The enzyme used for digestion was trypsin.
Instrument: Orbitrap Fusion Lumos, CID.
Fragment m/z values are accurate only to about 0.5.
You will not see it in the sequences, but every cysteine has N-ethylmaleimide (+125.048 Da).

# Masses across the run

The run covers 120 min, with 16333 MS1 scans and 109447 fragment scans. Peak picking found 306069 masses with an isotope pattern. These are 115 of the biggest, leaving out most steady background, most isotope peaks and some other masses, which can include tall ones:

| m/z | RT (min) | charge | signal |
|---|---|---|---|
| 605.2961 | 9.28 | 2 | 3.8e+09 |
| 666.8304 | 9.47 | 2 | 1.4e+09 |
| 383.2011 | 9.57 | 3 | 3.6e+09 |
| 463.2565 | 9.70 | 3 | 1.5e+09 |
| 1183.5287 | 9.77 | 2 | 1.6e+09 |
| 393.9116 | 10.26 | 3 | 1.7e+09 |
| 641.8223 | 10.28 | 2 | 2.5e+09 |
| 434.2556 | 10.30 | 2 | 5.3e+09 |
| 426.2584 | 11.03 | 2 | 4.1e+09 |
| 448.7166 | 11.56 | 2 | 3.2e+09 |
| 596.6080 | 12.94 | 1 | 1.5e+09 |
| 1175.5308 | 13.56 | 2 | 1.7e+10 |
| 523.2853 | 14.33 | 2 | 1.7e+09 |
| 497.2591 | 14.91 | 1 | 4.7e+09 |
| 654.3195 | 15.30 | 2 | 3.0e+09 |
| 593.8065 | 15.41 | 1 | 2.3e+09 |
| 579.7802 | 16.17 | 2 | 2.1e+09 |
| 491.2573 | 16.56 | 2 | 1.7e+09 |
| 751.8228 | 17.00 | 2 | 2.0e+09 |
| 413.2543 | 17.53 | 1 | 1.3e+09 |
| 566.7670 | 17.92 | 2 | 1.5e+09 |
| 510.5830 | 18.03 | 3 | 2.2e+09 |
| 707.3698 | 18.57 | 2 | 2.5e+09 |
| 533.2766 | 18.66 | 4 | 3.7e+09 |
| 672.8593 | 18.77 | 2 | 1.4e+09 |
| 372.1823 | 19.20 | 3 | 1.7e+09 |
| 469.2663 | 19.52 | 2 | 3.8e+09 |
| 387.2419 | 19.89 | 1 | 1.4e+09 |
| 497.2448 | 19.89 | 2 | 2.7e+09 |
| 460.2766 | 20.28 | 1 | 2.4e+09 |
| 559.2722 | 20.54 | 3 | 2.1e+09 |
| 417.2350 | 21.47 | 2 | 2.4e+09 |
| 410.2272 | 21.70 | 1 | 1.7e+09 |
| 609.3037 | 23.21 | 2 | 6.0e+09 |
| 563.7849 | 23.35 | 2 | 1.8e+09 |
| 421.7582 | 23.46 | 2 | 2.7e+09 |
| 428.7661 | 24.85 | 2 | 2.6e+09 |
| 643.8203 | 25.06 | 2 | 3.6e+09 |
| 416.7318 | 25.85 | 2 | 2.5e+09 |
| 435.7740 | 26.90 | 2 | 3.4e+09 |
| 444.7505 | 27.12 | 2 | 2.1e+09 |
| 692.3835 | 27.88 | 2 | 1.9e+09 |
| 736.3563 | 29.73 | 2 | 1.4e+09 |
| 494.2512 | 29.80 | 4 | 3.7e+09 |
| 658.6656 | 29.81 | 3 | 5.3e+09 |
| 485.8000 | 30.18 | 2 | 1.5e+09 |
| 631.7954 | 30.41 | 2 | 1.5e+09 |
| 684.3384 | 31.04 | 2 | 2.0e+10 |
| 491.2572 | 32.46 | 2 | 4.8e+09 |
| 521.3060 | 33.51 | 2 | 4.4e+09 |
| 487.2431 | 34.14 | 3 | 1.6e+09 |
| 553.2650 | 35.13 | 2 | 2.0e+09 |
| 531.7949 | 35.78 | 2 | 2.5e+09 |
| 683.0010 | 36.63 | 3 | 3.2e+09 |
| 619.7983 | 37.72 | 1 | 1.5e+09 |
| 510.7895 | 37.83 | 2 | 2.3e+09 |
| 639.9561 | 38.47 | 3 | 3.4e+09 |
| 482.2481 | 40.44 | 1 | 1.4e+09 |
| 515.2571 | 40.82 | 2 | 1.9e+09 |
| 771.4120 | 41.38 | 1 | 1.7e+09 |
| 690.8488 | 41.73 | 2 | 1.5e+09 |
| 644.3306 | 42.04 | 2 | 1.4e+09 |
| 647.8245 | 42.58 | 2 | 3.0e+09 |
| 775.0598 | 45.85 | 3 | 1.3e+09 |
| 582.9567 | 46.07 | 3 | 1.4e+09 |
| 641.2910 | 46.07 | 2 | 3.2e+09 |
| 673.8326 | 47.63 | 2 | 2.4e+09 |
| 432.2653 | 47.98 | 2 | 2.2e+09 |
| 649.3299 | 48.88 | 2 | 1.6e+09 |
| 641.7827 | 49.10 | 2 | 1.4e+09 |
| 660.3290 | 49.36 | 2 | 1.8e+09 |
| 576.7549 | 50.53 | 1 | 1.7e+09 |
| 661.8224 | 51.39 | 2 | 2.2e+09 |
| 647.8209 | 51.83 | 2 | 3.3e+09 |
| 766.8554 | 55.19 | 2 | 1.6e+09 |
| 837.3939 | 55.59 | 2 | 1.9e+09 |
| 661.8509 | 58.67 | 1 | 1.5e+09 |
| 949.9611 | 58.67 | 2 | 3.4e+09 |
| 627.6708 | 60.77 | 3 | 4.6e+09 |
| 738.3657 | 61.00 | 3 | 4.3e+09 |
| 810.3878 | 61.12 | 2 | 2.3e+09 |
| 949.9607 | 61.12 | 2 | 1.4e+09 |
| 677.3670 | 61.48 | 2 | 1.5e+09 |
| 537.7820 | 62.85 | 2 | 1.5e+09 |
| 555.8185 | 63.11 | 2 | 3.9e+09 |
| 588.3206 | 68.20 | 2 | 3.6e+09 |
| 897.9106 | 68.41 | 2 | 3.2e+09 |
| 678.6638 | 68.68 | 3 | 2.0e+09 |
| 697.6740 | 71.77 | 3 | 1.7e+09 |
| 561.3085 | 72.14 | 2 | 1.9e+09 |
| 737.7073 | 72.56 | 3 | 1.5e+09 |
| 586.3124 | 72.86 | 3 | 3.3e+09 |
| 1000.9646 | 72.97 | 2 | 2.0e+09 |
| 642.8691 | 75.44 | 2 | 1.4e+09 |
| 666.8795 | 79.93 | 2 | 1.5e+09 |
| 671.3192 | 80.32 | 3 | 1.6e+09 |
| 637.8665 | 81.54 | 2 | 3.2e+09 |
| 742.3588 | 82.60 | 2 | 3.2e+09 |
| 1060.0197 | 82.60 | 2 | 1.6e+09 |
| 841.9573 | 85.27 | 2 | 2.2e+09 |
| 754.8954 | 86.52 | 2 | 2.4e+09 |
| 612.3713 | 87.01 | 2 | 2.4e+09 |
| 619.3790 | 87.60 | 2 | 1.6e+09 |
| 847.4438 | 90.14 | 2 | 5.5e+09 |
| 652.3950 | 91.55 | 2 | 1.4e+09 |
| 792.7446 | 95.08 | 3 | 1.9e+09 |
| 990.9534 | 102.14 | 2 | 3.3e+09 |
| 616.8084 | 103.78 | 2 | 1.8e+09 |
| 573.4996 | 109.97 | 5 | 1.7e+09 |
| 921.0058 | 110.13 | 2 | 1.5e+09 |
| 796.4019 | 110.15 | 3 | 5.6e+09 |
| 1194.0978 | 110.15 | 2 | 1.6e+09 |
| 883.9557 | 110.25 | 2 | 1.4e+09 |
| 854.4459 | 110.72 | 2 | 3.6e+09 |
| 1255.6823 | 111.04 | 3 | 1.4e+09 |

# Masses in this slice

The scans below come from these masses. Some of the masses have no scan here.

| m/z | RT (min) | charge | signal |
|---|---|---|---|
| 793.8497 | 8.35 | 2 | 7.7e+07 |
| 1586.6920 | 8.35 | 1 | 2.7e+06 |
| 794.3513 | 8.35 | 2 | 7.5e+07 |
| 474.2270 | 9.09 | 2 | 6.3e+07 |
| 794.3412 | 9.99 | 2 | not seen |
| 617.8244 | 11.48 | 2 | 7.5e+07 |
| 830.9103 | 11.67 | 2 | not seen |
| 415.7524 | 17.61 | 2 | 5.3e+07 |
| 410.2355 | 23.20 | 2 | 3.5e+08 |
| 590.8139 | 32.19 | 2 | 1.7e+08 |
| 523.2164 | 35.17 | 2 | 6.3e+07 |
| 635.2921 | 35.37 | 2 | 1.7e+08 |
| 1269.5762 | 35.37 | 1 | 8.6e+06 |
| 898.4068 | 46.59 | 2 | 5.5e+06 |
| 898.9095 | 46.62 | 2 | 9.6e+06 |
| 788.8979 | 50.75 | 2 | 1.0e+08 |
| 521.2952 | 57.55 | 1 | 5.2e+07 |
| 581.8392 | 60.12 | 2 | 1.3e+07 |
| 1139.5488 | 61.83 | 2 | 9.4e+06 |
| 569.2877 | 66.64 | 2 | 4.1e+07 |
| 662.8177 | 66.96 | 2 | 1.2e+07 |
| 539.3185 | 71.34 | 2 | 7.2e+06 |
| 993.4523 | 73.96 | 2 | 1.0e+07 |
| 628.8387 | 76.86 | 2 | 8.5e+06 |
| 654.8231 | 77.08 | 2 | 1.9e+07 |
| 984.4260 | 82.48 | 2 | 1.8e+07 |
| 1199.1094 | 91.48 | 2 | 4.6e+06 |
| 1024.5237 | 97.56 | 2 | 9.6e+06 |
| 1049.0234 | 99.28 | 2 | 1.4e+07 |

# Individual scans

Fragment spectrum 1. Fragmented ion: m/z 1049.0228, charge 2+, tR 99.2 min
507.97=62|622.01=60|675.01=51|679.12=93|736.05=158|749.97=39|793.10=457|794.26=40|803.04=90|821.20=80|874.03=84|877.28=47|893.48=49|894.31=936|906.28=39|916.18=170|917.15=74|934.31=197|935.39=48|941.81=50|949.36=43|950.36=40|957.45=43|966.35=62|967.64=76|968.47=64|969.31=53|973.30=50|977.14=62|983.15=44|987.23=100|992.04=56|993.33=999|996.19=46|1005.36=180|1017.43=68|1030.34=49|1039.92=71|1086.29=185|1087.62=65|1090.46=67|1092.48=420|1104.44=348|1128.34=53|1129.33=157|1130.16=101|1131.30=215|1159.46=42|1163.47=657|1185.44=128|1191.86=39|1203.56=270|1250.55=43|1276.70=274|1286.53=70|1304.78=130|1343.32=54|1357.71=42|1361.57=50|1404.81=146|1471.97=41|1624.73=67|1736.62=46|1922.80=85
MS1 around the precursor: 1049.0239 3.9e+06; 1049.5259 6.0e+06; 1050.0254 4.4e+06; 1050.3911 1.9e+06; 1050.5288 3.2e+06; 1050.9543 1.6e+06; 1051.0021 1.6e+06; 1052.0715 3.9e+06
Ranked matches:
#1 LTEEGYQIAVVTGGGNFWR (0.99)
Marked peaks: 993.33: y9, 894.31: y8, 1163.47: y11, 793.10: y7, 1092.48: y10, 1104.44: b10, 1276.70: y12, 1203.56: b11, 934.31: b8, 1086.29: b10-18, 1005.36: b9, 916.18: b8-18, 736.05: y6, 1404.81: y13, 1185.44: b11-18, 987.23: b9-18, 679.12: y5, 1922.80: b18, 821.20: b7, 917.15: b8-18 13C, 1039.92: prec-18(2+), 1286.53: b12-18, 1624.73: y15, 1361.57: b13, 941.81: y17(2+), 935.39: b8 13C, 794.26: y7 13C, 906.28: a8

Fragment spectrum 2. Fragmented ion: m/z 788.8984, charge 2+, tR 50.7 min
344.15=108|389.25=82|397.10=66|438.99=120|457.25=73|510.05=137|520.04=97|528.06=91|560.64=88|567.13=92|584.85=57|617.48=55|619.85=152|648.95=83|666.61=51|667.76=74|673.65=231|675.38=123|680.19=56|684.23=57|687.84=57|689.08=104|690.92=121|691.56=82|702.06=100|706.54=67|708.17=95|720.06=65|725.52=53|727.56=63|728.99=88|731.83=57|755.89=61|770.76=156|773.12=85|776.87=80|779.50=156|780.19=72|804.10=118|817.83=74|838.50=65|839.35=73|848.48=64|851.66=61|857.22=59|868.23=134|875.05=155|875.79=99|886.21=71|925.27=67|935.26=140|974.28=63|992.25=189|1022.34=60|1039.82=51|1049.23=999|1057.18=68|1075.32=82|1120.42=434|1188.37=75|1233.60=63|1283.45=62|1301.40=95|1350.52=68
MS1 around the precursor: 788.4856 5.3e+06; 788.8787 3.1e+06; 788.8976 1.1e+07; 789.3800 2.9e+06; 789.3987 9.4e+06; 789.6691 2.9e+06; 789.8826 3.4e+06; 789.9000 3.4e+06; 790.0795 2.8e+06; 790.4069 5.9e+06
Ranked matches:
#1 ETLLAGGSQAEMIEK (0.99)
Marked peaks: 1049.23: y10, 1120.42: y11, 673.65: y13(2+), 992.25: y9, 779.50: prec-18(2+), 935.26: y8, 510.05: b5-18, 438.99: b4-18, 344.15: b3, 702.06: y6-18, 520.04: y4, 1301.40: b13, 567.13: b6-18, 528.06: b5, 560.64: y11(2+), 1188.37: b12, 839.35: b9-18, 1057.18: b11, 720.06: y6, 974.28: y9-18, 1283.45: b13-18, 857.22: b9

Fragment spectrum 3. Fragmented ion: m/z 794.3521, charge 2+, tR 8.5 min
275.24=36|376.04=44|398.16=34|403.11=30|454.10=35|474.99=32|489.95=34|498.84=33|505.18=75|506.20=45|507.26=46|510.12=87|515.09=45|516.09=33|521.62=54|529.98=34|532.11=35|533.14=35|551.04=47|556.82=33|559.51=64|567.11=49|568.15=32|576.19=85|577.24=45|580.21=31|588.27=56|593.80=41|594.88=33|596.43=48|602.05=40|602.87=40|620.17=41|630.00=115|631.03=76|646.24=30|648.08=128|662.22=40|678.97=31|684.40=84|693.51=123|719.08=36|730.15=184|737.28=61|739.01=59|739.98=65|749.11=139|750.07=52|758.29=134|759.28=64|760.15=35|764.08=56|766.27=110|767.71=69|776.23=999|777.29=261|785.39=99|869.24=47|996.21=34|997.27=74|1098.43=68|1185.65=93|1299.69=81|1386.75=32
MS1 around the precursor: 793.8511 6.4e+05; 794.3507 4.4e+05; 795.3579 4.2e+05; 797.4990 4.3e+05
Ranked matches:
#1 NSSNSTQEYAETAGK as its M+1 isotope (0.85)
Marked peaks: 693.51: y13(2+), 576.19: y6, 684.40: y13-18(2+), 505.18: y5, 376.04: y4, 719.08: b7, 275.24: y3, 498.84: y9(2+), 403.11: b4

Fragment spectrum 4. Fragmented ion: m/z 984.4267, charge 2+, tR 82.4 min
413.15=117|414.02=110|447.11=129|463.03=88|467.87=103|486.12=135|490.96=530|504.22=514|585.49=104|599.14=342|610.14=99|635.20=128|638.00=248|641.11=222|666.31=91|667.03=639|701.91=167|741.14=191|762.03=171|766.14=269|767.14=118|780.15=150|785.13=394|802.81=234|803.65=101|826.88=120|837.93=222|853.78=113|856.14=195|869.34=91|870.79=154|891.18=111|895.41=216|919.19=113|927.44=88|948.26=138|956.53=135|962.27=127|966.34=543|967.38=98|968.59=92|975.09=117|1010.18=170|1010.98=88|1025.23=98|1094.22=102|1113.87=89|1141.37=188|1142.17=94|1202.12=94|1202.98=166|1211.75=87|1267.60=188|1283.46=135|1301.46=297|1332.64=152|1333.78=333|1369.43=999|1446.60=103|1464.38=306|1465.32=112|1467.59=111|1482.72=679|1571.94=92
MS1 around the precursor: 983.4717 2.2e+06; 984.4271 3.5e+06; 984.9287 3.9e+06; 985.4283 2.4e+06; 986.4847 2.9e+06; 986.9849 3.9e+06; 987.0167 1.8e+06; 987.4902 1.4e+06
Ranked matches:
#1 AGDEIICMDEVYGGTNR (0.99)
Marked peaks: 1369.43: y11, 1482.72: y12, 667.03: y6, 504.22: y5, 599.14: b6, 1464.38: b12, 1301.46: b11, 766.14: y7, 895.41: y8, 1141.37: y10, 1010.18: y9, 1283.46: b11-18, 486.12: b5, 447.11: y4, 767.14: y7 13C, 1465.32: b12 13C, 1446.60: b12-18, 1142.17: y10 13C, 1010.98: y9 13C

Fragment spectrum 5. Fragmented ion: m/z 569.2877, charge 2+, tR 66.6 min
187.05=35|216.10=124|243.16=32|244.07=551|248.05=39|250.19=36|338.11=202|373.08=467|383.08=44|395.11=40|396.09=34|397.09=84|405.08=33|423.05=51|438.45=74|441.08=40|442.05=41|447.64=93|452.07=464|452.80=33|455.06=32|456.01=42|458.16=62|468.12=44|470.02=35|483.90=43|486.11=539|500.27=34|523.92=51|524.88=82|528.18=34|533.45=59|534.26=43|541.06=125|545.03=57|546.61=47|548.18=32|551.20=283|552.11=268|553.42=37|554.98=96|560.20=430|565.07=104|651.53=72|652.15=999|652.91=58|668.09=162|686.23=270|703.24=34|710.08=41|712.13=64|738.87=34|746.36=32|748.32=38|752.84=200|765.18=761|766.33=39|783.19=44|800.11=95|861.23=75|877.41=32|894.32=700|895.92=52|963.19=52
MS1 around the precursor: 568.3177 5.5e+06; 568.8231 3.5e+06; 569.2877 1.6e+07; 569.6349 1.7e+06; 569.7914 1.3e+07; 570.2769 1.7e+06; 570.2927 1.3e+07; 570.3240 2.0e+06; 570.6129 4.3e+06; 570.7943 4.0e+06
Ranked matches:
#1 GWELSLNYR (0.99)
Marked peaks: 652.15: y5, 765.18: y6, 894.32: y7, 244.07: b2, 486.11: b4, 373.08: b3, 452.07: y3, 560.20: prec-18(2+), 686.23: b6, 338.11: y2, 668.09: b6-18, 541.06: y8(2+), 216.10: a2, 565.07: y4, 554.98: b5-18, 800.11: b7, 447.64: y7(2+), 963.19: b8, 468.12: b4-18, 783.19: b7-17, 766.33: y6 13C, 748.32: y6-17, 877.41: y7-17, 548.18: y4-17

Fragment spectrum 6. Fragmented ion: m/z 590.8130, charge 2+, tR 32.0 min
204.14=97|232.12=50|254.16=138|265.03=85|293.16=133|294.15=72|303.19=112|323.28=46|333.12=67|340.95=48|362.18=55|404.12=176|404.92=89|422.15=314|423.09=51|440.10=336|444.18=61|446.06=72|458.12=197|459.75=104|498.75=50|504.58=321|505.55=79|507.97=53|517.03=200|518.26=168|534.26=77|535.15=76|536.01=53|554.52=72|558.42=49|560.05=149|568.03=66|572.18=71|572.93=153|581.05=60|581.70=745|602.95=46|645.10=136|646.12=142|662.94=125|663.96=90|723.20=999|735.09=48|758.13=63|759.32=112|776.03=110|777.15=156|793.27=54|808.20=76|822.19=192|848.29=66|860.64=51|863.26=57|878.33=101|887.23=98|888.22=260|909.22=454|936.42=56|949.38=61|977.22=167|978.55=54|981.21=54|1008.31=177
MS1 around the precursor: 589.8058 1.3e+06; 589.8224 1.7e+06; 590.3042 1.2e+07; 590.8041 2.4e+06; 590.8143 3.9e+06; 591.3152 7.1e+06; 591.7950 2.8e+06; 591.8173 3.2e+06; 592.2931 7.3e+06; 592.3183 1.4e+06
Ranked matches:
#1 ATVSVYNIEGK (0.99)
Marked peaks: 723.20: y6, 581.70: prec-18(2+), 909.22: y8, 440.10: b5-18, 504.58: y9(2+), 458.12: b5, 822.19: y7, 1008.31: y9, 977.22: b9, 560.05: y5, 446.06: y4, 848.29: b8, 949.38: a9, 340.95: b4-18, 735.09: b7

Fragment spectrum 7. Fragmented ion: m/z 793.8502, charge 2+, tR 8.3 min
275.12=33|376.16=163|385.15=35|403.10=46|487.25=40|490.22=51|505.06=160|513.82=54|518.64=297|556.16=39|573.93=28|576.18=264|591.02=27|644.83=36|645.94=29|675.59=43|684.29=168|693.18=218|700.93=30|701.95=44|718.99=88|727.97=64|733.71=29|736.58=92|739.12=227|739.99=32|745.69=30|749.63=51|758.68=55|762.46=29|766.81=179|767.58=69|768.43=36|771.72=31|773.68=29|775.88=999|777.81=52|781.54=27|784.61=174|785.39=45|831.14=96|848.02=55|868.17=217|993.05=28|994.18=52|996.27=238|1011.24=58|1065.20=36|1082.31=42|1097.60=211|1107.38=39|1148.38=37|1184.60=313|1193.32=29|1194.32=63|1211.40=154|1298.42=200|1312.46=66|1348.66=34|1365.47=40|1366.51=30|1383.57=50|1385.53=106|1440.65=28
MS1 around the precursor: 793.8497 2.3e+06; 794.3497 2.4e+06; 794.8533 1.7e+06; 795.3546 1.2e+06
Ranked matches:
#1 NSSNSTQEYAETAGK (0.99)
Marked peaks: 1184.60: y11, 576.18: y6, 996.27: y9, 739.12: y7, 693.18: y13(2+), 868.17: y8, 1097.60: y10, 1298.42: y12, 784.61: prec-18(2+), 684.29: y13-18(2+), 376.16: y4, 505.06: y5, 1211.40: b11, 1385.53: y13, 831.14: b8-17, 736.58: y14(2+), 718.99: b7, 1312.46: b12, 1194.32: b11-17, 1011.24: b9, 848.02: b8, 994.18: b9-17, 1383.57: b13, 403.10: b4, 1082.31: b10, 1365.47: b13-18, 487.25: y5-18, 1065.20: b10-17, 385.15: b4-18, 275.12: y3, 739.99: y7 13C, 1193.32: b11-18, 573.93: b6-17, 1440.65: b14, 591.02: b6

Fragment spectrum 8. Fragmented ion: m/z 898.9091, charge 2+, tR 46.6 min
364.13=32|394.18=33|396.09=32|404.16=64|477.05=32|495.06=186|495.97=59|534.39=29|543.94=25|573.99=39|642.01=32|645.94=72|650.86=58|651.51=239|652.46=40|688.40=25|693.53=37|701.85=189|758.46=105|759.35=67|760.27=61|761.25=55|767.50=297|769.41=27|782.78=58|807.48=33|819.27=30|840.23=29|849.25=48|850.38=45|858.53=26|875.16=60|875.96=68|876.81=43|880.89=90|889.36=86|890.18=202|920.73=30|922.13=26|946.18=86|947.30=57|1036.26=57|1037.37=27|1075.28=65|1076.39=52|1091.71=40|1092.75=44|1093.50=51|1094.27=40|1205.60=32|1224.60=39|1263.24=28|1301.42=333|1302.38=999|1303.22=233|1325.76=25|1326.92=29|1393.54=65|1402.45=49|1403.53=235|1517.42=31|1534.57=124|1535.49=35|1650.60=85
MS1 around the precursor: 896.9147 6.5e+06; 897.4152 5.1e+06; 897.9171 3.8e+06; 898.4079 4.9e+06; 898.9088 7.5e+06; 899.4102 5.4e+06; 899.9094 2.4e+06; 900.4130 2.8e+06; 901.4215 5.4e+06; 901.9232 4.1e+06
Ranked matches:
#1 VYMTPEEADNLEEGAK as its M+1 isotope (0.80)
#2 VYMTPEEADN(+0.98)LEEGAK (0.15)
Deamidation and a 13C precursor both add about 1 Da.
Marked peaks for the leading candidate: 1301.42: y12, 767.50: y14(2+), 651.51: y12(2+), 890.18: prec-17(2+), 701.85: y13(2+), 495.06: b4, 758.46: y14-18(2+), 889.36: prec-18(2+), 946.18: y9, 1075.28: y10, 404.16: y4, 875.16: y8, 495.97: b4 13C, 1036.26: b9, 947.30: y9 13C, 1076.39: y10 13C, 1402.45: y13, 573.99: b5-18, 394.18: b3, 477.05: b4-18, 1263.24: b11, 1037.37: b9 13C

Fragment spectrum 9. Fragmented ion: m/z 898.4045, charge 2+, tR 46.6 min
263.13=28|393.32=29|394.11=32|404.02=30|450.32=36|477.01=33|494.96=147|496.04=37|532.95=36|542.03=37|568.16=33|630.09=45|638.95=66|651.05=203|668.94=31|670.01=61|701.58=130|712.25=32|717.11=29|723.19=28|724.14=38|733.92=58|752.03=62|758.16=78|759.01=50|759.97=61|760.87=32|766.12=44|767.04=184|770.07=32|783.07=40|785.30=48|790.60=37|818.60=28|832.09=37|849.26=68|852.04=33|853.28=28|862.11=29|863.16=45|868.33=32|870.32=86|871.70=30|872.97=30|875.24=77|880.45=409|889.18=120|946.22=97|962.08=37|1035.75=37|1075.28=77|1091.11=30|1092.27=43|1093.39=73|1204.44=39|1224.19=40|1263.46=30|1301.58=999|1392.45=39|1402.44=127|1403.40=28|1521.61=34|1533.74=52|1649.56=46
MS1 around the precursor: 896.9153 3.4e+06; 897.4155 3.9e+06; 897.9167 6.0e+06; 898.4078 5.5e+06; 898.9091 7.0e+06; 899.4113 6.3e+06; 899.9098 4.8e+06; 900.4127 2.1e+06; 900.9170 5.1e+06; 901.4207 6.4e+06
Ranked matches:
#1 VYMTPEEADNLEEGAK (0.99)
Marked peaks: 1301.58: y12, 651.05: y12(2+), 767.04: y14(2+), 494.96: b4, 701.58: y13(2+), 1402.44: y13, 889.18: prec-18(2+), 946.22: y9, 1075.28: y10, 875.24: y8, 1649.56: b15, 1204.44: y11, 1392.45: b12, 496.04: b4 13C, 832.09: b7-18, 532.95: y5, 1521.61: b13, 477.01: b4-18, 394.11: b3, 1263.46: b11, 404.02: y4, 1403.40: y13 13C, 263.13: b2

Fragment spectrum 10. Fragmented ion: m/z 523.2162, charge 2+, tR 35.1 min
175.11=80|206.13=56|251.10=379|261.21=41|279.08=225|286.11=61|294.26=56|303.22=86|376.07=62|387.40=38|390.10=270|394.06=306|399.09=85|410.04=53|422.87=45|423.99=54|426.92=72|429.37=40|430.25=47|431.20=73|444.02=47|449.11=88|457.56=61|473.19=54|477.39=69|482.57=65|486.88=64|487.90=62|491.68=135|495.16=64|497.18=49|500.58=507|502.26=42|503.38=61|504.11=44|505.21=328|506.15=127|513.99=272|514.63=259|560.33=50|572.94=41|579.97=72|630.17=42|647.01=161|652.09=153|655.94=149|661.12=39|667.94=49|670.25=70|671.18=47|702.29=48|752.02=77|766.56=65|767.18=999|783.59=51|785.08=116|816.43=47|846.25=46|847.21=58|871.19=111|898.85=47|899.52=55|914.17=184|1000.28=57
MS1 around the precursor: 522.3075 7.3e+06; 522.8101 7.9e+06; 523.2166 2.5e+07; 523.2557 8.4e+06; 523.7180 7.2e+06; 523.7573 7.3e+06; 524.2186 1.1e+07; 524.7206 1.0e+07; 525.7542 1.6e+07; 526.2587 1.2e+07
Ranked matches:
#1 MFDMMSQR (0.99)
Marked peaks: 767.18: y6, 251.10: a2, 394.06: b3, 513.99: prec-18(2+), 390.10: y3, 279.08: b2, 914.17: y7, 652.09: y5, 655.94: b5, 871.19: b7, 303.22: y2, 175.11: y1, 376.07: b3-18, 286.11: y2-17, 504.11: y4-17

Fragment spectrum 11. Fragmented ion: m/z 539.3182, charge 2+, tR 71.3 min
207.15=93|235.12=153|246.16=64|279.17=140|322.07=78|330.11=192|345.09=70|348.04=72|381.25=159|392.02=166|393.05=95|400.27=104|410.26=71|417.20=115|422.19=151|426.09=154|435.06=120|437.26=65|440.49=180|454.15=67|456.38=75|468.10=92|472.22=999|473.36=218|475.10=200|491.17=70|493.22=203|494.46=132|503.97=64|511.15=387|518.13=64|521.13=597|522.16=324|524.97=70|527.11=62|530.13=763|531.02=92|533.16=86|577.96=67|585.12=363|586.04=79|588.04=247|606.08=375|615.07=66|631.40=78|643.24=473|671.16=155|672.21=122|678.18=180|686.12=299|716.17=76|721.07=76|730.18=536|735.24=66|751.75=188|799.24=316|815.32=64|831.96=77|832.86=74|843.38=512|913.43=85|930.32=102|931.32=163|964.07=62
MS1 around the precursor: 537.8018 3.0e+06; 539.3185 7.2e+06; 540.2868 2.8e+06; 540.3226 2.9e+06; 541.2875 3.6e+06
Ranked matches:
#1 FSLSGLQVVK (0.99)
Marked peaks: 530.13: prec-18(2+), 730.18: y7, 843.38: y8, 643.24: y6, 330.11: b3-18, 931.32: b9, 235.12: b2, 422.19: y8(2+), 435.06: b4, 417.20: b4-18, 930.32: y9, 207.15: a2, 913.43: b9-18 or y9-17, 322.07: y6(2+), 716.17: b7-17, 348.04: b3, 345.09: y3, 815.32: b8-17, 246.16: y2

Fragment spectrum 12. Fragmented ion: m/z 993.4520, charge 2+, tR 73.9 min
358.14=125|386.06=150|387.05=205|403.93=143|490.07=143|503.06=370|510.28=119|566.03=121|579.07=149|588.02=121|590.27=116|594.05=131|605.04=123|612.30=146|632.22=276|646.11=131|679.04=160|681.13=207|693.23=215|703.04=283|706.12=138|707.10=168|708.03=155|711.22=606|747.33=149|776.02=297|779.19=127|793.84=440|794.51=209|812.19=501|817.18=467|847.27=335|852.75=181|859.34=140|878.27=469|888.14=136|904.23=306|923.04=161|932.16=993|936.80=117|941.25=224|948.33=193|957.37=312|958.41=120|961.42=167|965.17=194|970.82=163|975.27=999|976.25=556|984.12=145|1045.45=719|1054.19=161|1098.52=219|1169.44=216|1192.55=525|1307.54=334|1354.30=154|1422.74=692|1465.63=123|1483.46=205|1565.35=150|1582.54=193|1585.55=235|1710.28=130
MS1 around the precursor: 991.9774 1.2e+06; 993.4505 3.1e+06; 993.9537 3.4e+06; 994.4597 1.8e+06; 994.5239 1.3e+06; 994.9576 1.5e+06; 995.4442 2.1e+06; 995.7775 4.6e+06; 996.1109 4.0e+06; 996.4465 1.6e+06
Ranked matches:
#1 IGETYDDFLDNAEVQEK (0.99)
Marked peaks: 932.16: y8, 1045.45: y9, 1422.74: y12, 1192.55: y10, 817.18: y7, 503.06: y4, 1307.54: y11, 776.02: b7-18, 703.04: y6 or y12-18(2+), 632.22: y5, 1585.55: y13, 941.25: b8, 1169.44: b10, 387.05: y3-17, 1483.46: b13, 1582.54: b14, 1054.19: b9, 679.04: b6, 1354.30: b12, 386.06: y3-18, 403.93: y3, 1465.63: b13-18, 936.80: y16(2+)

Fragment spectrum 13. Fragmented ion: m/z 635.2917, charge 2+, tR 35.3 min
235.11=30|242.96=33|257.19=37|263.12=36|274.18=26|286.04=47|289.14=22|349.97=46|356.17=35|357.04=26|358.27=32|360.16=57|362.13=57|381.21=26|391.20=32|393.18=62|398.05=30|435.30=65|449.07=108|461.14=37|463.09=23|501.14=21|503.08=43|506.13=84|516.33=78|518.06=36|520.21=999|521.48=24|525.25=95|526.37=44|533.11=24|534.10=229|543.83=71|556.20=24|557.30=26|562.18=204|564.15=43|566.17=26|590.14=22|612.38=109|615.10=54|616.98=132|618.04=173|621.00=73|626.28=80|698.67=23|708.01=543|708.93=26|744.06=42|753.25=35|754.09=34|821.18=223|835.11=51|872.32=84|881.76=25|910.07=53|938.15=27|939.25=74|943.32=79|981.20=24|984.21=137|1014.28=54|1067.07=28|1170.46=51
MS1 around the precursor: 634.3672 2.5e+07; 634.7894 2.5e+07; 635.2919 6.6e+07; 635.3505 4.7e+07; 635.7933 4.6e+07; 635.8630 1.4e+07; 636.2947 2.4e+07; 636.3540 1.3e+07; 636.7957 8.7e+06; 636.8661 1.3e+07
Ranked matches:
#1 VGEYISDAMER (0.99)
Marked peaks: 708.01: y6, 534.10: a5, 821.18: y7, 562.18: b5, 984.21: y8, 449.07: b4, 506.13: y4, 626.28: prec-18(2+), 835.11: b8, 1170.46: y10, 708.93: y6 13C

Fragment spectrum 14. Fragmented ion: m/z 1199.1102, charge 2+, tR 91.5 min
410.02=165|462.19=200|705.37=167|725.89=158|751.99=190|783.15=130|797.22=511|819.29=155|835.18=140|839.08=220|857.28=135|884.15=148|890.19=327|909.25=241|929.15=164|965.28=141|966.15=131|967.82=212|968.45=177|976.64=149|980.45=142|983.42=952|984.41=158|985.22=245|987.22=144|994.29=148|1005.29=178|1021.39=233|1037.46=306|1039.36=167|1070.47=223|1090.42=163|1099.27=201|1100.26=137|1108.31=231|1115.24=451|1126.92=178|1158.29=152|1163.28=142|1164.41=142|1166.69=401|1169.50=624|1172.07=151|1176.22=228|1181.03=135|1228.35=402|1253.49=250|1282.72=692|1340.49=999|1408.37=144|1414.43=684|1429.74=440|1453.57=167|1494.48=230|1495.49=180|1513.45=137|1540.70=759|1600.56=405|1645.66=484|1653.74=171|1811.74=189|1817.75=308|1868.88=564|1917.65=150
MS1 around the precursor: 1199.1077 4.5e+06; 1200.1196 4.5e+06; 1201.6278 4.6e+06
Ranked matches:
#1 NVESVGGTISISSEFGQGSVTTLK (0.99)
Marked peaks: 1340.49: y13, 1540.70: y15, 1868.88: y19, 1166.69: y11, 890.19: y9, 1037.46: y10, 1253.49: y12, 462.19: y4, 1811.74: y18, 1653.74: y16, 1039.36: b11-18, 1453.57: y14, 705.37: y7, 857.28: b9

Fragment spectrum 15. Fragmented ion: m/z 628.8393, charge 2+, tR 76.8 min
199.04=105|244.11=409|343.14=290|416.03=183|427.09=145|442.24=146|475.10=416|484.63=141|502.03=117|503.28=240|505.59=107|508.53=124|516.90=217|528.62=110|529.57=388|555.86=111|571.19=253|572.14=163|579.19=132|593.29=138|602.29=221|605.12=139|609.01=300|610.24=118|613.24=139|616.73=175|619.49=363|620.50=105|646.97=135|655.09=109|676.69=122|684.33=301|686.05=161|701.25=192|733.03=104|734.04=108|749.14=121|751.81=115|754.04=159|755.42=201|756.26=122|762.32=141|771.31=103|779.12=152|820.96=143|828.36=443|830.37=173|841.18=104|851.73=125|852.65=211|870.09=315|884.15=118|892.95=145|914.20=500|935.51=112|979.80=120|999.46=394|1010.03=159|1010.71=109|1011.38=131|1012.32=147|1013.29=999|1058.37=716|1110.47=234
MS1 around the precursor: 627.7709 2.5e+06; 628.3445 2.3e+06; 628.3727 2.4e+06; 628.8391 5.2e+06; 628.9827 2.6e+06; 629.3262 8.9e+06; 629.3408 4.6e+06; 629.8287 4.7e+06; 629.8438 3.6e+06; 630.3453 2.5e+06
Ranked matches:
#1 SGIEDALEVVPK (0.99)
Marked peaks: 1013.29: b10, 244.11: y2, 999.46: y9, 619.49: prec-18(2+), 684.33: y6, 343.14: y3, 571.19: y5, 1110.47: b11, 755.42: y7, 442.24: y4, 756.26: y7 13C, 502.03: b5

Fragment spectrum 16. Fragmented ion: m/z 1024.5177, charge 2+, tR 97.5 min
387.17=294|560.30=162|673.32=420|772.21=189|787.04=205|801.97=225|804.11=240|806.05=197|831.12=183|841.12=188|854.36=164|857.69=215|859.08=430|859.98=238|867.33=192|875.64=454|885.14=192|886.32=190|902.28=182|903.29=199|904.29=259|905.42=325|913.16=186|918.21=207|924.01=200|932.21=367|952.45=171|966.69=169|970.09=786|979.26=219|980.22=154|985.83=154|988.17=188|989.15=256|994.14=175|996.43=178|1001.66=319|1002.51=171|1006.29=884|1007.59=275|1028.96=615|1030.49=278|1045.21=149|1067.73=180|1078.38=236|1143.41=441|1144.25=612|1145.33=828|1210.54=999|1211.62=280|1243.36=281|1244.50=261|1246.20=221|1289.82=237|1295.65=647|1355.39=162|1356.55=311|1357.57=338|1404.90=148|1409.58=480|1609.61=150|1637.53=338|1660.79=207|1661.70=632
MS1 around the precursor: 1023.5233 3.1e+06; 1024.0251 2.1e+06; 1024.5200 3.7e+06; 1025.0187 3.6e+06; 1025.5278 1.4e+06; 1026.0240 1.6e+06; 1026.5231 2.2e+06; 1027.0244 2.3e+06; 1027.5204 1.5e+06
Ranked matches:
#1 AILICNPNNPTGYLYTR (0.99)
Marked peaks: 970.09: y8, 1295.65: y11, 1409.58: y12, 875.64: y14(2+), 932.21: y15(2+), 1637.53: y13, 989.15: y16(2+), 1078.38: b9, 772.21: y6, 952.45: y8-18, 1609.61: b14

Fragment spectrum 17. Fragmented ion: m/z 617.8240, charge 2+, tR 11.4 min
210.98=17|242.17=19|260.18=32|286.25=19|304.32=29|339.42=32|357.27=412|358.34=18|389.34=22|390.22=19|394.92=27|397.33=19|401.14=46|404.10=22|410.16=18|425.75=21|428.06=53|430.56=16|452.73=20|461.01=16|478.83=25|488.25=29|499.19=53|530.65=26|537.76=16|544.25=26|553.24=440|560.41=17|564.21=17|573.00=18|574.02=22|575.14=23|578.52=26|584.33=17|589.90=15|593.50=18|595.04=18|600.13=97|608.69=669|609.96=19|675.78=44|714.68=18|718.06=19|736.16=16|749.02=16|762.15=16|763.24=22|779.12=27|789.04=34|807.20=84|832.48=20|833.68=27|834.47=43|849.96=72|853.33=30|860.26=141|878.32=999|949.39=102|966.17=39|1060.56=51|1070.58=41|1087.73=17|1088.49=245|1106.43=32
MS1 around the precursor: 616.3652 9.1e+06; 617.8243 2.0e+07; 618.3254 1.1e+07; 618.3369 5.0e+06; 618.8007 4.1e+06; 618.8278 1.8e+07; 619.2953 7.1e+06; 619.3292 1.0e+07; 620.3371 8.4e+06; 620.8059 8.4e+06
Ranked matches:
#1 ERDATYAAPLK (0.99)
Marked peaks: 878.32: b8, 608.69: prec-18(2+), 553.24: y10(2+), 357.27: y3, 1088.49: b10, 860.26: b8-18, 949.39: y9, 807.20: b7, 499.19: y5, 428.06: y4, 1060.56: a10, 401.14: b3, 834.47: y8, 1070.58: b10-18, 260.18: y2, 763.24: y7, 358.34: y3 13C

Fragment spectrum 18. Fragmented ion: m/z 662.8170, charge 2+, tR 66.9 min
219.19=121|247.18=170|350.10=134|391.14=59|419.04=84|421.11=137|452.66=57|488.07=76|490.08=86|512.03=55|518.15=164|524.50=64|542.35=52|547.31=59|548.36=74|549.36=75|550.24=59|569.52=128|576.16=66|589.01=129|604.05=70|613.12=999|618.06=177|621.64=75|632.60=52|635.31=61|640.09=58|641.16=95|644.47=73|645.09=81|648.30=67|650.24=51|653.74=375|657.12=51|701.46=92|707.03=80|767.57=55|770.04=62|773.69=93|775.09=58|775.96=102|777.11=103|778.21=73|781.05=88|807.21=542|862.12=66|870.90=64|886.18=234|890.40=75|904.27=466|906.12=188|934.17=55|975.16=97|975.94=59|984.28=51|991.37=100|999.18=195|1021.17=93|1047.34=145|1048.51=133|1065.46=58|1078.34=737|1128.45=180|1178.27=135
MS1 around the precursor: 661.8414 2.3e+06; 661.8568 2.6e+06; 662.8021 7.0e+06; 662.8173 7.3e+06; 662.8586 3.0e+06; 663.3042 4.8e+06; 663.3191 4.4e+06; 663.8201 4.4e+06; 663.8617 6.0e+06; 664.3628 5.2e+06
Ranked matches:
#1 VPEINMEAYMK (0.95)
Marked peaks: 613.12: y10(2+), 653.74: prec-18(2+), 886.18: y7, 999.18: y8, 1128.45: y9, 1047.34: b9, 421.11: b4-18, 1178.27: b10, 641.16: y5, 512.03: y4

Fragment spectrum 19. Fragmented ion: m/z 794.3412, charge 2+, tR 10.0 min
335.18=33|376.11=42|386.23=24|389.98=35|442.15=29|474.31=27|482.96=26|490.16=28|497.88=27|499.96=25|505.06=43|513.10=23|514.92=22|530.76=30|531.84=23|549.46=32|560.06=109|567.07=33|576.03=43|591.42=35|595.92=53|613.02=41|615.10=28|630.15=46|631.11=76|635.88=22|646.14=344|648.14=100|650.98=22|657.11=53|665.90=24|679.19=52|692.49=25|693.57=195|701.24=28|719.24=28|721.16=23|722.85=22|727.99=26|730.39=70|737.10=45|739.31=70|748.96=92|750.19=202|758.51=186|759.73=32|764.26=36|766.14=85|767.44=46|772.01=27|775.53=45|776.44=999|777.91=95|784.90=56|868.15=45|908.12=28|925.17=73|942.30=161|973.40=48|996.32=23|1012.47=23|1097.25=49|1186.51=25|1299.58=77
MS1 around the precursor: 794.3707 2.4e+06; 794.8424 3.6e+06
Against scan 7, the neutral mass is about 0.98 Da heavier. Recurring here: scan 7's y7, y9 and y13(2+).
Ranked matches:
#1 NSSN(+0.98)STQEYAETAGK (0.70)
#2 N(+0.98)SSNSTQEYAETAGK (0.10)
The peaks do not settle the modification site.
Marked peaks for the leading candidate: 693.57: y13(2+), 1299.58: y12, 739.31: y7, 386.23: b4-18, 1012.47: b9, 996.32: y9

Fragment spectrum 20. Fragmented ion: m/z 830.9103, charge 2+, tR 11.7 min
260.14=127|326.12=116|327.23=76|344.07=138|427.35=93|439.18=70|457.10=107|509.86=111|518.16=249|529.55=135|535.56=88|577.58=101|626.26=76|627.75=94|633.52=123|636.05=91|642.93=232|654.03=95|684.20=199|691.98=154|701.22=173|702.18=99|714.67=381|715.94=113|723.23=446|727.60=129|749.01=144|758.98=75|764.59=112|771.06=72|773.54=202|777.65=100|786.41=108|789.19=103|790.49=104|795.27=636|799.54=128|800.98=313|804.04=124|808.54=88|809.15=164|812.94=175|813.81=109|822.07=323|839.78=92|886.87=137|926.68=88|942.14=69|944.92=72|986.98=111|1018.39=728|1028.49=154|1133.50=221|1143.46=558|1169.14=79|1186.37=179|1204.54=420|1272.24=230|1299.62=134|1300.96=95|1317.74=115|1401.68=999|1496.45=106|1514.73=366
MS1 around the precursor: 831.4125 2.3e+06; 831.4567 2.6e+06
Ranked matches:
#1 NTQLADTQRDEEIK (0.99)
Marked peaks: 1401.68: b12, 1018.39: y8, 1143.46: b10, 723.23: y12(2+), 1204.54: y10, 1514.73: b13, 822.07: prec-18(2+), 518.16: y4, 1133.50: y9, 701.22: b12(2+), 1028.49: b9, 344.07: b3, 1299.62: y11-18, 260.14: y2, 326.12: b3-18, 509.86: y8(2+), 457.10: b4, 789.19: y6, 626.26: b6-17, 439.18: b4-18

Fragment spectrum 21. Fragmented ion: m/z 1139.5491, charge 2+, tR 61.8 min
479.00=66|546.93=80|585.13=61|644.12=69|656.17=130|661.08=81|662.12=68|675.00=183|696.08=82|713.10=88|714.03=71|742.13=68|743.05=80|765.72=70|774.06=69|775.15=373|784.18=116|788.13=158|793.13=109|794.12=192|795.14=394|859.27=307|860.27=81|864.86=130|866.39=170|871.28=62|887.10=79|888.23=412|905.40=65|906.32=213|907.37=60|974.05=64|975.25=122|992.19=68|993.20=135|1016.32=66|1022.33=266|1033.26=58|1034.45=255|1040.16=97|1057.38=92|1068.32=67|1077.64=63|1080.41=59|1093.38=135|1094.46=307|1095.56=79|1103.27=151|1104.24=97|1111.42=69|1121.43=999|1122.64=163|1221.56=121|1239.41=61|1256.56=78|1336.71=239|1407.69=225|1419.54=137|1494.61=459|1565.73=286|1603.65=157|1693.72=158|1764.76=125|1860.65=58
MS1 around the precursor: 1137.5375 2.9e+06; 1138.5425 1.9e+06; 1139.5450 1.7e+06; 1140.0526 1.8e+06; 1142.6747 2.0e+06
Ranked matches:
#1 AQADQAQASADQAYAIQEAISK (0.99)
Marked peaks: 1494.61: y14, 859.27: y8, 1565.73: y15, 1022.33: y9, 1336.71: y12, 1407.69: y13, 675.00: y6, 788.13: y7, 1693.72: y16, 1603.65: b16, 1419.54: b14, 1093.38: y10, 1764.76: y17, 1221.56: y11, 784.18: b8, 1040.16: y20(2+) or b11-17, 1057.38: b11, 713.10: b7, 696.08: b7-17, 860.27: y8 13C, 1256.56: b13, 871.28: b9, 1239.41: b13-17, 585.13: b6, 1860.65: b18

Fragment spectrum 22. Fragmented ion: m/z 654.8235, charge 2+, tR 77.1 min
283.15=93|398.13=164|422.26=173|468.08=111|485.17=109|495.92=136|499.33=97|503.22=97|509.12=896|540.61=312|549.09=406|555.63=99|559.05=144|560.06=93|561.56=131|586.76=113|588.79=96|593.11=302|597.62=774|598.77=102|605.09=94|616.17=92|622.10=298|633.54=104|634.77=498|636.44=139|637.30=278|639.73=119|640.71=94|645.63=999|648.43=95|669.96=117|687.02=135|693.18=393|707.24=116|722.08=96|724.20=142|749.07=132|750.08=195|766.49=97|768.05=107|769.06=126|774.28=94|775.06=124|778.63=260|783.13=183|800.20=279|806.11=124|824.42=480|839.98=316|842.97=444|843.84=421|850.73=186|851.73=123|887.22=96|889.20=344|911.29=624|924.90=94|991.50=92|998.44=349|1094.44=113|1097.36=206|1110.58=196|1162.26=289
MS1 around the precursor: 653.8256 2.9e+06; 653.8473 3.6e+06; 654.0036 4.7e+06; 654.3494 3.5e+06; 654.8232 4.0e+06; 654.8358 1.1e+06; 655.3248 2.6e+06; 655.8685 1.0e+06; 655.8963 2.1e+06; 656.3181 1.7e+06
Ranked matches:
#1 NPWAM(+15.99)ALSFQK (0.95)
Marked peaks: 645.63: prec-18(2+), 509.12: y4, 597.62: y10(2+), 911.29: y8, 549.09: y9(2+), 693.18: y6, 622.10: y5, 1162.26: b10, 800.20: b7, 1097.36: y9, 783.13: b7-17, 398.13: b3, 687.02: b6, 887.22: b8, 616.17: b5

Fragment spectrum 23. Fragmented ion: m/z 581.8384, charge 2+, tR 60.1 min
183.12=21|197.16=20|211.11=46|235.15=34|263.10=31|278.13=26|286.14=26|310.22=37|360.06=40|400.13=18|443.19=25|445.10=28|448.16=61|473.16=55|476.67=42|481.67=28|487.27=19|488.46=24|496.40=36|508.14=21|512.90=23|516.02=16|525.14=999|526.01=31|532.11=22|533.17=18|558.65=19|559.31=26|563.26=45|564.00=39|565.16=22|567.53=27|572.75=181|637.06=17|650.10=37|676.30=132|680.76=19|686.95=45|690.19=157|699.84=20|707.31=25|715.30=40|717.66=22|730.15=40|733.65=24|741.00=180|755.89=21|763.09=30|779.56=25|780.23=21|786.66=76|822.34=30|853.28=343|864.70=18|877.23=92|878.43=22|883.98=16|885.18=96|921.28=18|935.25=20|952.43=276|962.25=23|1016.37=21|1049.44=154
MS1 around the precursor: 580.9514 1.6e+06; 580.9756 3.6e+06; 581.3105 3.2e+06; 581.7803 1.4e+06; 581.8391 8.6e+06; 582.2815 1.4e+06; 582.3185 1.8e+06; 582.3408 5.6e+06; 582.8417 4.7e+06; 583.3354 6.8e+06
Ranked matches:
#1 IPVYLESTLK (0.90)
Marked peaks: 525.14: y9(2+), 853.28: y7, 952.43: y8, 572.75: prec-18(2+), 690.19: y6, 1049.44: y9, 885.18: b8-18, 448.16: y4, 473.16: b4, 211.11: b2, 715.30: b6, 310.22: b3, 445.10: a4, 559.31: y5-18, 183.12: a2, 1016.37: b9

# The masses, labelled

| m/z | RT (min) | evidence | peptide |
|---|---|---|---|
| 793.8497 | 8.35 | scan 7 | NSSNSTQEYAETAGK |
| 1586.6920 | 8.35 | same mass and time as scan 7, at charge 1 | NSSNSTQEYAETAGK |
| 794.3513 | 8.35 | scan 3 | NSSNSTQEYAETAGK as its M+1 isotope |
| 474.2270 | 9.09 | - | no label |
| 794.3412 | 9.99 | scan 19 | NSSN(+0.98)STQEYAETAGK (site uncertain) |
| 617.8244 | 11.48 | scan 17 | ERDATYAAPLK |
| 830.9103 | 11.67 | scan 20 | NTQLADTQRDEEIK |
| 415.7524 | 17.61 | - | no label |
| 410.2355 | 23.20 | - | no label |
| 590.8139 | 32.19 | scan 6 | ATVSVYNIEGK |
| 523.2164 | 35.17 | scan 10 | MFDMMSQR |
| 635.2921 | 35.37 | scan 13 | VGEYISDAMER |
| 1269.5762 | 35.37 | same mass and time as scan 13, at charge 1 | VGEYISDAMER |
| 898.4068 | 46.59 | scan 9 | VYMTPEEADNLEEGAK |
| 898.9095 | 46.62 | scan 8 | VYMTPEEADNLEEGAK as its M+1 isotope (uncertain) |
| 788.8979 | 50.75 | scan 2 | ETLLAGGSQAEMIEK |
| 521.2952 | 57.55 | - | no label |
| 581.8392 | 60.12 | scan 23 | IPVYLESTLK |
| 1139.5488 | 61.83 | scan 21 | AQADQAQASADQAYAIQEAISK |
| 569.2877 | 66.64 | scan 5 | GWELSLNYR |
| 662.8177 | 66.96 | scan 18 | VPEINMEAYMK |
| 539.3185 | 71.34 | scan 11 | FSLSGLQVVK |
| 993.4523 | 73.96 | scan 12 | IGETYDDFLDNAEVQEK |
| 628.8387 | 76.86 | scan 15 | SGIEDALEVVPK |
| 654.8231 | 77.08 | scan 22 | NPWAM(+15.99)ALSFQK |
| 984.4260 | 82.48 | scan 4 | AGDEIICMDEVYGGTNR |
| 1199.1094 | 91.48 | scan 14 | NVESVGGTISISSEFGQGSVTTLK |
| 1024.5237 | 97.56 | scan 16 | AILICNPNNPTGYLYTR |
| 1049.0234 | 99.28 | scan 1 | LTEEGYQIAVVTGGGNFWR |